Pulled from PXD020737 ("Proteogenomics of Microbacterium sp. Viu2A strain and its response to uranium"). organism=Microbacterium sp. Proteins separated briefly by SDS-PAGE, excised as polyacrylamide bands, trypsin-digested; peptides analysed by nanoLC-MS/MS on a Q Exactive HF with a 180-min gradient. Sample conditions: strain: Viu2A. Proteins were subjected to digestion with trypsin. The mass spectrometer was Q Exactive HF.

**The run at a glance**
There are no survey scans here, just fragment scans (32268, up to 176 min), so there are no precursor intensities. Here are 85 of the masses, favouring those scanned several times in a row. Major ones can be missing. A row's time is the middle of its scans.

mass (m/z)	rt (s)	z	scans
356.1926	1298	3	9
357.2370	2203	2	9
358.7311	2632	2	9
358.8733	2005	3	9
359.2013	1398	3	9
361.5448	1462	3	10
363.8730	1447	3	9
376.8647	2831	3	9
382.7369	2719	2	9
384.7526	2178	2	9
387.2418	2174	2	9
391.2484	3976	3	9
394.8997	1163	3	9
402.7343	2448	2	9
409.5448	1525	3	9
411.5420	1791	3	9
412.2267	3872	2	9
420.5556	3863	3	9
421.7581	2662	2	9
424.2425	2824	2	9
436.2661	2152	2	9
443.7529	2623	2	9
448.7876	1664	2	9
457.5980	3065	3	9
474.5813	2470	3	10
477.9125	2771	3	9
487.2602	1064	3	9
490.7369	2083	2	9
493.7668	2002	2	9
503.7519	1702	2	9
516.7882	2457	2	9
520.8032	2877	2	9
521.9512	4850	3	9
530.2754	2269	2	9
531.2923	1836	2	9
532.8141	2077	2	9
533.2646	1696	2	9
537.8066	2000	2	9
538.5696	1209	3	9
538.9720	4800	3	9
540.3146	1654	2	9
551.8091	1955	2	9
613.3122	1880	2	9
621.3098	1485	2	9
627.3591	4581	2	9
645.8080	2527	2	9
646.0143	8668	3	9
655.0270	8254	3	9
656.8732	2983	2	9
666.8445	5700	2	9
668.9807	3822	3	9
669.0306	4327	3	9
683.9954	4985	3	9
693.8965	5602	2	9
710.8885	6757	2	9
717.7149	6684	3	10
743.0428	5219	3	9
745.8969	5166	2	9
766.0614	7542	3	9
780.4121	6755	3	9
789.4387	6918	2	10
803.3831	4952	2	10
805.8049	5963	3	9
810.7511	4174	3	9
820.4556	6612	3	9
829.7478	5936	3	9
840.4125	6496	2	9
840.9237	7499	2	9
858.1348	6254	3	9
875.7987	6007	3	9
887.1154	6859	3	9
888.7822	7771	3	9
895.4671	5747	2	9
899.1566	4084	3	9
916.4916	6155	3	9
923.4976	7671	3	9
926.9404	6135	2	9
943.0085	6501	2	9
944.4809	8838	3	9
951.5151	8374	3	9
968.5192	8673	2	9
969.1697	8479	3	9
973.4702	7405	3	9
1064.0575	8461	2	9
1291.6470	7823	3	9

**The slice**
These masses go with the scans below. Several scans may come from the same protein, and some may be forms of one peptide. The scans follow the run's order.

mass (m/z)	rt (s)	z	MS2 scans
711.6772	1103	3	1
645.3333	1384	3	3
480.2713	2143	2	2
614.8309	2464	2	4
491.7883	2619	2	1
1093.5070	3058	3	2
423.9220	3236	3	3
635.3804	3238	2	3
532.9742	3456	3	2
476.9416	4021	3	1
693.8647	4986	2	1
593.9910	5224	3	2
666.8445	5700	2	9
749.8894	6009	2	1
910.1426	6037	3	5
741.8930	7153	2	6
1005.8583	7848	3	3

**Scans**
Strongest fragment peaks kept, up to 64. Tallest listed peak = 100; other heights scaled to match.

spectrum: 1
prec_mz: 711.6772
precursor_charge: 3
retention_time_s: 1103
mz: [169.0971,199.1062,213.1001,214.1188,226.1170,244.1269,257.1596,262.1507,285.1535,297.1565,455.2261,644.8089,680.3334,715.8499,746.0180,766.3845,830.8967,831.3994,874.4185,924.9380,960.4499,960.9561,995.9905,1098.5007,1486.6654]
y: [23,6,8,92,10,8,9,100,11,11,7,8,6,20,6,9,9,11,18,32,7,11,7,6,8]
Marked peaks: 169.0971: internal PA, 214.1188: b3, 226.1170: internal AAT-H2O, 244.1269: internal AAT, 257.1596: a4, 262.1507: y2, 285.1535: b4, 455.2261: b6-H2O, 644.8089: y12++, 680.3334: y13++, 715.8499: y14++, 766.3845: y15++, 830.8967: y16++, 831.3994: y16++ M+1, 874.4185: y17++, 924.9380: y18++, 960.4499: y19++, 960.9561: y19++ M+1, 995.9905: y20++
Peptide: AAAATSETAAGTTQAEPARDSR
Match confidence: 90%
From: Small ribosomal subunit protein uS5 (rpsE, A0A4Y4B1K9, Microbacterium maritypicum)

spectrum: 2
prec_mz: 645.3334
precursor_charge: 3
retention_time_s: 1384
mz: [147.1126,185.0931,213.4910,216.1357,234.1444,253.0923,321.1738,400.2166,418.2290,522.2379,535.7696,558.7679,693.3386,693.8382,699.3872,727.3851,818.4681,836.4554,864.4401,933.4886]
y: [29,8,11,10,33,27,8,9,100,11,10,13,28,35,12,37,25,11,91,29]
Marked peaks: 147.1126: y1, 185.0931: internal PS, 216.1357: y2-H2O, 234.1444: y2, 253.0923: internal HD, 321.1738: y3, 400.2166: y4-H2O, 418.2290: y4, 558.7679: b10++, 693.3386: b13-H2O++, 693.8382: b13-H2O++ M+1, 699.3872: a7, 727.3851: b7, 818.4681: y8, 864.4401: b8, 933.4886: y9
Peptide: LRNANSAHHDSVTLPSSK
Match confidence: 90%
From: Small ribosomal subunit protein uS8 (rpsH, A0A4Y4B6G3, Microbacterium maritypicum)

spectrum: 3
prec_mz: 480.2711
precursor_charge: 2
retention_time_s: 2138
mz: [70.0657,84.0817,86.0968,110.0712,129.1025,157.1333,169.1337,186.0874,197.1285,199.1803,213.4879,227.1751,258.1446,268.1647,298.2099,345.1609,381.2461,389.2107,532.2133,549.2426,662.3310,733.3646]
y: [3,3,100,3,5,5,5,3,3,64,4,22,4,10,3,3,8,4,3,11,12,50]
Marked peaks: 84.0817: K-NH3 immonium, 86.0968: L/I immonium, 129.1025: y1-H2O, 199.1803: a2, 227.1751: b2, 258.1446: y2-NH3, 298.2099: b3, 345.1609: internal ALC(+57.02), 389.2107: y3, 532.2133: y4-NH3, 549.2426: y4, 662.3310: y5, 733.3646: y6
Peptide: IIALC(+57.02)NQK
Match confidence: 99%
From: Chromosome partitioning ATPase (MLI01_30810, A0A4Y4B9E9, Microbacterium maritypicum)

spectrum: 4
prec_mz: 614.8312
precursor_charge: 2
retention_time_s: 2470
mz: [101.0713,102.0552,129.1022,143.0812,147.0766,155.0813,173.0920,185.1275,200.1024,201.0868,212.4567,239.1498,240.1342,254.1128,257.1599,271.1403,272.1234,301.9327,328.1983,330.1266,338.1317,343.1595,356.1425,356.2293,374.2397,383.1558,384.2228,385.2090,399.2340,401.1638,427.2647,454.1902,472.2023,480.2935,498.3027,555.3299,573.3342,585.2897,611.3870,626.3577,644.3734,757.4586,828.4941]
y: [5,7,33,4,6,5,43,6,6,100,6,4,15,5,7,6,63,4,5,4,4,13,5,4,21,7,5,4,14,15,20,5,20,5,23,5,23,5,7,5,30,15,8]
Marked peaks: 101.0713: Q immonium, 102.0552: E immonium, 143.0812: internal AA, 147.0766: y2, 173.0920: a2, 185.1275: internal AI, 200.1024: internal AQ, 201.0868: b2, 254.1128: b3-H2O, 257.1599: internal QK, 271.1403: internal AAQ, 272.1234: b3, 328.1983: internal AQK, 330.1266: internal EAE, 356.2293: y4-H2O, 374.2397: y4, 383.1558: b4-H2O, 384.2228: internal IAAQ, 385.2090: internal AEAI, 399.2340: internal AAQK, 401.1638: b4, 427.2647: internal AQKV, 454.1902: b5-H2O, 472.2023: b5, 573.3342: y6, 585.2897: b6, 644.3734: y7, 757.4586: y8, 828.4941: y9
Peptide: AEAEAIAAQKVGA
Match confidence: 99%
From: Small ribosomal subunit protein uS5 (rpsE, A0A4Y4B1K9, Microbacterium maritypicum)

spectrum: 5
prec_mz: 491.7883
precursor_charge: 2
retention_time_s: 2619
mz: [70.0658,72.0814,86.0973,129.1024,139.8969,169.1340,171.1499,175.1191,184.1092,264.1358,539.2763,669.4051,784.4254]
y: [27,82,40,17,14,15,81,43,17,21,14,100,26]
Marked peaks: 70.0658: P immonium, 72.0814: V immonium, 86.0973: L/I immonium, 171.1499: a2, 175.1191: y1, 539.2763: b5, 669.4051: y6, 784.4254: y7
Peptide: VVDPQVGLR
Match confidence: 99%
From: Deoxyguanosinetriphosphate triphosphohydrolase (F6W70_09465, A0AAD4A0A5, Microbacterium maritypicum)

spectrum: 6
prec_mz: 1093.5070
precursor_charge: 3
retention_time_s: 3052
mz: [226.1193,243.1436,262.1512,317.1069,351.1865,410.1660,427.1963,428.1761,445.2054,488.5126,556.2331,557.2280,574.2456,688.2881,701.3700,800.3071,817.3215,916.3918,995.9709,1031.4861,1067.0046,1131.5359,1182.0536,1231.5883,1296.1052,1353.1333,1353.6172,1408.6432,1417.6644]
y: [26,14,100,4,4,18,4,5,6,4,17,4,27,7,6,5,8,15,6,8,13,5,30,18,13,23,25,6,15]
Marked peaks: 243.1436: internal NK, 262.1512: y2, 317.1069: b3, 351.1865: y6++, 427.1963: b4-H2O, 428.1761: b4-NH3, 445.2054: b4, 556.2331: b5-H2O, 557.2280: b5-NH3, 574.2456: b5, 688.2881: b6, 701.3700: y6, 800.3071: b7-NH3, 817.3215: b7, 916.3918: b8, 995.9709: y20++, 1031.4861: y21++, 1067.0046: y22++, 1131.5359: y23++, 1182.0536: y24++, 1231.5883: y11, 1296.1052: y26++, 1353.1333: y27++, 1408.6432: y28-H2O++, 1417.6644: y28++
Peptide: SDNKENEVTEAAAATSETAAGTTQAEPARDSR
Match confidence: 90%
From: Small ribosomal subunit protein uS5 (rpsE, A0A4Y4B1K9, Microbacterium maritypicum)

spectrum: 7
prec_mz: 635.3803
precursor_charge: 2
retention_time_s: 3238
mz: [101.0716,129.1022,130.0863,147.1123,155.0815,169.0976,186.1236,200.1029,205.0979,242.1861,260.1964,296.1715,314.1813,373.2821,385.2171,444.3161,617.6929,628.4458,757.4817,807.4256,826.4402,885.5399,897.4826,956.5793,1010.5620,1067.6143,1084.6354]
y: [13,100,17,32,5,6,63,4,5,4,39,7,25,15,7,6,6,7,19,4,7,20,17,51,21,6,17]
Marked peaks: 101.0716: Q immonium, 129.1022: y1-H2O, 130.0863: y1-NH3, 147.1123: y1, 169.0976: b2-NH3, 186.1236: b2, 200.1029: internal QA, 242.1861: y2-H2O, 260.1964: y2, 296.1715: b3-H2O, 314.1813: b3, 373.2821: y3, 385.2171: b4, 444.3161: y4, 628.4458: y6, 757.4817: y7, 826.4402: b8, 885.5399: y8, 897.4826: b9, 956.5793: y9, 1010.5620: b10, 1067.6143: y10-NH3, 1084.6354: y10
Peptide: GKQAQEALAILK
Match confidence: 99%
From: 50S ribosomal protein L22 (rplV, A0ACD4B4S6, Microbacterium maritypicum)

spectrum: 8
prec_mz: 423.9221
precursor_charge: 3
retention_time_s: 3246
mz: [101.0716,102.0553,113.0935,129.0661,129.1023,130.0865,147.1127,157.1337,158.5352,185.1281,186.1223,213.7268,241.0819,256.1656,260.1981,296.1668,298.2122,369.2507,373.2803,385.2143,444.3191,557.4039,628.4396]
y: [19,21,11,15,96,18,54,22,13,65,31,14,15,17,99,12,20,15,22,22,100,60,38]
Same neutral mass as scan 7, at another charge and at about the same time. The peaks in common include scan 7's b2, b4, y1, y2, y3, y4 and y6.
Marked peaks: 101.0716: Q immonium, 102.0553: E immonium, 129.1023: y1-H2O, 130.0865: y1-NH3, 147.1127: y1, 157.1337: internal AL-CO, 185.1281: internal AL, 186.1223: b2, 256.1656: internal ALA, 260.1981: y2, 296.1668: b3-H2O, 298.2122: internal LAI, 369.2507: internal ALAI, 373.2803: y3, 385.2143: b4, 444.3191: y4, 557.4039: y5, 628.4396: y6
Peptide: GKQAQEALAILK
Match confidence: 99%
From: 50S ribosomal protein L22 (rplV, A0ACD4B4S6, Microbacterium maritypicum)

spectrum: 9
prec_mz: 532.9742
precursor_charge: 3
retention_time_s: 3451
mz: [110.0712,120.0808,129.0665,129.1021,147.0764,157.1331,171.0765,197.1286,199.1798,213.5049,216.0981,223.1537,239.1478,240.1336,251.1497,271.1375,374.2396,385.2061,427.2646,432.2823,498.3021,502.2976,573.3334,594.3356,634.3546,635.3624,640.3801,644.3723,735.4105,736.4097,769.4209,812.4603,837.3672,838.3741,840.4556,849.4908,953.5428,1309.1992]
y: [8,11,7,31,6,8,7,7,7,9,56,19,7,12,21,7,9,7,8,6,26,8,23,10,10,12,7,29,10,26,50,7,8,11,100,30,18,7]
Against scan 4, the neutral mass is about 368.25 Da heavier. Recurring here: scan 4's y2, y4, y6 and y7. Shifted by that mass: scan 4's b3 to 640.3801 (b6 here), b4 to 769.4209 (b7 here), b5 to 840.4556 (b8 here), b6 to 953.5428 (b9 here).
Marked peaks: 129.0665: y2-H2O, 147.0764: y2, 271.1375: internal AAQ, 374.2396: y4, 385.2061: internal AEAI, 427.2646: internal AQKV, 502.2976: y5, 573.3334: y6, 640.3801: b6, 644.3723: y7, 769.4209: b7, 812.4603: a8, 840.4556: b8, 953.5428: b9
Peptide: LVRAEAEAIAAQKVGA
Match confidence: 99%
From: Small ribosomal subunit protein uS5 (rpsE, A0A4Y4B1K9, Microbacterium maritypicum)

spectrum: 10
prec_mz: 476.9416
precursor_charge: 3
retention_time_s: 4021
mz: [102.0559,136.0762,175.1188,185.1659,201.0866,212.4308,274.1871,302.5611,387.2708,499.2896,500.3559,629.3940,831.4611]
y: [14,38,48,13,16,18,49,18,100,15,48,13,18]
Marked peaks: 102.0559: E immonium, 175.1188: y1, 201.0866: internal EA, 274.1871: y2, 387.2708: y3, 499.2896: b5, 500.3559: y4, 629.3940: y5, 831.4611: y7
Peptide: GKLEAVSDEILVR
Match confidence: 99%
From: Rhamnan synthesis F family protein (NMQ05_11490, A0ACD4B2P7, Microbacterium maritypicum)

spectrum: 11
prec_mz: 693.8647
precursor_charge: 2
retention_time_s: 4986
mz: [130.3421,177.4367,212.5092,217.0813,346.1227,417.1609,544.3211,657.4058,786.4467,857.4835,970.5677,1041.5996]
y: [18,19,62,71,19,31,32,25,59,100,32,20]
Marked peaks: 217.0813: b2, 346.1227: b3, 417.1609: b4, 544.3211: y5, 657.4058: y6, 786.4467: y7, 857.4835: y8, 970.5677: y9, 1041.5996: y10
Peptide: SEEALAELGAQLR
Match confidence: 99%
From: SDR family oxidoreductase (F6W70_07000, A0AAD3X6B4, Microbacterium maritypicum)

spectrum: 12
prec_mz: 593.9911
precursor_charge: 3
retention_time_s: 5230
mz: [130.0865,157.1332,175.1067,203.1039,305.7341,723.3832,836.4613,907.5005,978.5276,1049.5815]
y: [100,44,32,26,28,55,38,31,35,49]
Marked peaks: 130.0865: y1-NH3, 175.1067: a2, 203.1039: b2, 723.3832: y6, 836.4613: y7, 907.5005: y8, 978.5276: y9, 1049.5815: y10
Peptide: TTTSINLAAALAEYGRK
Match confidence: 90%
From: Chromosome partitioning ATPase (MLI01_30810, A0A4Y4B9E9, Microbacterium maritypicum)

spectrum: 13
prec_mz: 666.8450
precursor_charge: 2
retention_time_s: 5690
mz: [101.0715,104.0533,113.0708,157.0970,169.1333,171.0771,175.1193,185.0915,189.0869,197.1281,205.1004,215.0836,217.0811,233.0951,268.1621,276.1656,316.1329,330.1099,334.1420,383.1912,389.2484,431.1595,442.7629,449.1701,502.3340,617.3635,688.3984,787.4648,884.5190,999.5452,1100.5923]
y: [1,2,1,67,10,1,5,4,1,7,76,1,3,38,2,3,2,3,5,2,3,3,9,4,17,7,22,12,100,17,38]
Marked peaks: 104.0533: M immonium, 169.1333: internal PV-CO, 175.1193: y1, 189.0869: internal TD-CO, 197.1281: internal PV, 205.1004: a2, 215.0836: b2-H2O, 217.0811: internal TD, 233.0951: b2, 276.1656: y2, 316.1329: b3-H2O, 334.1420: b3, 383.1912: internal DPVA, 389.2484: y3, 431.1595: b4-H2O, 442.7629: y8++, 449.1701: b4, 502.3340: y4, 617.3635: y5, 688.3984: y6, 787.4648: y7, 884.5190: y8, 999.5452: y9, 1100.5923: y10
Peptide: TMTDPVADLLTR
Match confidence: 99%
From: Small ribosomal subunit protein uS8 (rpsH, A0A4Y4B6G3, Microbacterium maritypicum)

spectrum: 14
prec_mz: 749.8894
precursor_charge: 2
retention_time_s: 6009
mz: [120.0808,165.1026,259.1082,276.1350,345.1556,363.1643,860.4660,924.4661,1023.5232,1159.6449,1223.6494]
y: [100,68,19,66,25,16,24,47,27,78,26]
Marked peaks: 120.0808: F immonium, 259.1082: b2-NH3, 276.1350: b2, 345.1556: b3-H2O, 363.1643: b3, 860.4660: y8-CH4SO, 924.4661: y8, 1023.5232: y9, 1159.6449: y11-CH4SO, 1223.6494: y11
Peptide: FQSLVEM(+15.99)GLGFVR
Match confidence: 90%
From: ATP synthase subunit a (atpB, A0AAD3X6T8, Microbacterium maritypicum)

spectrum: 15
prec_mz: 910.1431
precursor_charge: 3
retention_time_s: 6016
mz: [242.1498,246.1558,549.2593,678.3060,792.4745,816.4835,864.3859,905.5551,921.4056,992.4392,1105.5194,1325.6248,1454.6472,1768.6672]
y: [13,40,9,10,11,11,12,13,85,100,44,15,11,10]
Marked peaks: 242.1498: internal QI, 246.1558: y2, 549.2593: y5, 678.3060: y6, 792.4745: b7, 864.3859: y7, 905.5551: b8, 921.4056: y8, 992.4392: y9, 1105.5194: y10, 1325.6248: y12, 1454.6472: y13
Peptide: LKTHIAQILQQEGYIAGWETSDAR
Match confidence: 90%
From: Small ribosomal subunit protein uS8 (rpsH, A0A4Y4B6G3, Microbacterium maritypicum)

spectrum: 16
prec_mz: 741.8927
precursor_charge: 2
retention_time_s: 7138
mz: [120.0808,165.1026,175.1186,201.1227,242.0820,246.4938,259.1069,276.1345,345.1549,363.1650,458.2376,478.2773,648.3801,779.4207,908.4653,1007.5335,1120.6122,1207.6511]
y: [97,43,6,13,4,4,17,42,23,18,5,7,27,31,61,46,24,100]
Against scan 14, this peptide measures about 15.99 Da lighter. The peaks in common include that scan's b2 and b3. Moved by the same mass: scan 14's y8 to 908.4653, y9 to 1007.5335, y11 to 1207.6511.
Marked peaks: 120.0808: F immonium, 175.1186: y1, 201.1227: internal SL, 259.1069: b2-NH3, 276.1345: b2, 345.1549: b3-H2O, 363.1650: b3, 458.2376: b4-H2O, 478.2773: y4, 648.3801: y6, 779.4207: y7, 908.4653: y8, 1007.5335: y9, 1120.6122: y10, 1207.6511: y11
Peptide: FQSLVEMGLGFVR
Match confidence: 99%
From: ATP synthase subunit a (atpB, A0AAD3X6T8, Microbacterium maritypicum)

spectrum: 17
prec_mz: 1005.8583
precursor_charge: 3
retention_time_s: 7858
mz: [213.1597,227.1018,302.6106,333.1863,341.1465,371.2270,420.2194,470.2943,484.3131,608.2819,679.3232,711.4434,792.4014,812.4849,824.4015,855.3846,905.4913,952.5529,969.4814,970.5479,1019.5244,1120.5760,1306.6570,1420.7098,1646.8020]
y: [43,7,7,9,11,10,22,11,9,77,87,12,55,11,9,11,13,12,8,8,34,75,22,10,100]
Marked peaks: 213.1597: b2, 227.1018: internal PE, 333.1863: y3, 341.1465: internal PEN, 371.2270: internal VTGI, 420.2194: y4, 470.2943: b5, 608.2819: y6, 679.3232: y7, 711.4434: b8, 792.4014: y8, 812.4849: b9, 905.4913: y9, 952.5529: b11-H2O, 970.5479: b11, 1019.5244: y10, 1120.5760: y11, 1306.6570: y12, 1420.7098: y13, 1646.8020: y15
Peptide: IVVTGIGATSAIGGTAPENWTNLLAGMSGTR
Match confidence: 99%
From: 3-oxoacyl-[acyl-carrier-protein] synthase 2 (F6W70_09200, A0A4Y4B8S5, Microbacterium maritypicum)

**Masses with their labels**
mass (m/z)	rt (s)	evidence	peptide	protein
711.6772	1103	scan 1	AAAATSETAAGTTQAEPARDSR	rpsE
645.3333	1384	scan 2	LRNANSAHHDSVTLPSSK	rpsH
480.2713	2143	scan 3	IIALC(+57.02)NQK	Chromosome partitioning ATPase (A0A4Y4B9E9)
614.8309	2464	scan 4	AEAEAIAAQKVGA	rpsE
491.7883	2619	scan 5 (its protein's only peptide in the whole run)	VVDPQVGLR	Deoxyguanosinetriphosphate triphosphohydrolase (A0AAD4A0A5) (rests on one peptide)
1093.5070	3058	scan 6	SDNKENEVTEAAAATSETAAGTTQAEPARDSR	rpsE
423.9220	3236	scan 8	GKQAQEALAILK	rplV
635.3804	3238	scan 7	GKQAQEALAILK	rplV
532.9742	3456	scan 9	LVRAEAEAIAAQKVGA	rpsE
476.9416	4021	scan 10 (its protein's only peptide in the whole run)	GKLEAVSDEILVR	Rhamnan synthesis F family protein (A0ACD4B2P7) (rests on one peptide)
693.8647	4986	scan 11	SEEALAELGAQLR	SDR family oxidoreductase (A0AAD3X6B4)
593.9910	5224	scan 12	TTTSINLAAALAEYGRK	Chromosome partitioning ATPase (A0A4Y4B9E9)
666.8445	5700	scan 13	TMTDPVADLLTR	rpsH
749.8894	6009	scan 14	FQSLVEM(+15.99)GLGFVR	atpB
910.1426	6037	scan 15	LKTHIAQILQQEGYIAGWETSDAR	rpsH
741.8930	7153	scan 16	FQSLVEMGLGFVR	atpB
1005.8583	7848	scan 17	IVVTGIGATSAIGGTAPENWTNLLAGMSGTR	3-oxoacyl-[acyl-carrier-protein] synthase 2 (A0A4Y4B8S5)

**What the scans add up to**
- Scans 1, 4, 6 and 9: 4 peptides of Small ribosomal subunit protein uS5 (rpsE, A0A4Y4B1K9, Microbacterium maritypicum). These scans cover residues 2-33 and 218-233 of its 233 residues.
- Scans 2, 13 and 15: 3 peptides of Small ribosomal subunit protein uS8 (rpsH, A0A4Y4B6G3, Microbacterium maritypicum). These scans cover residues 2-55 of its 132 residues.
- Scans 3 and 12: 2 peptides of Chromosome partitioning ATPase (MLI01_30810, A0A4Y4B9E9, Microbacterium maritypicum). These scans cover residues 44-51 and 57-73 of its 296 residues.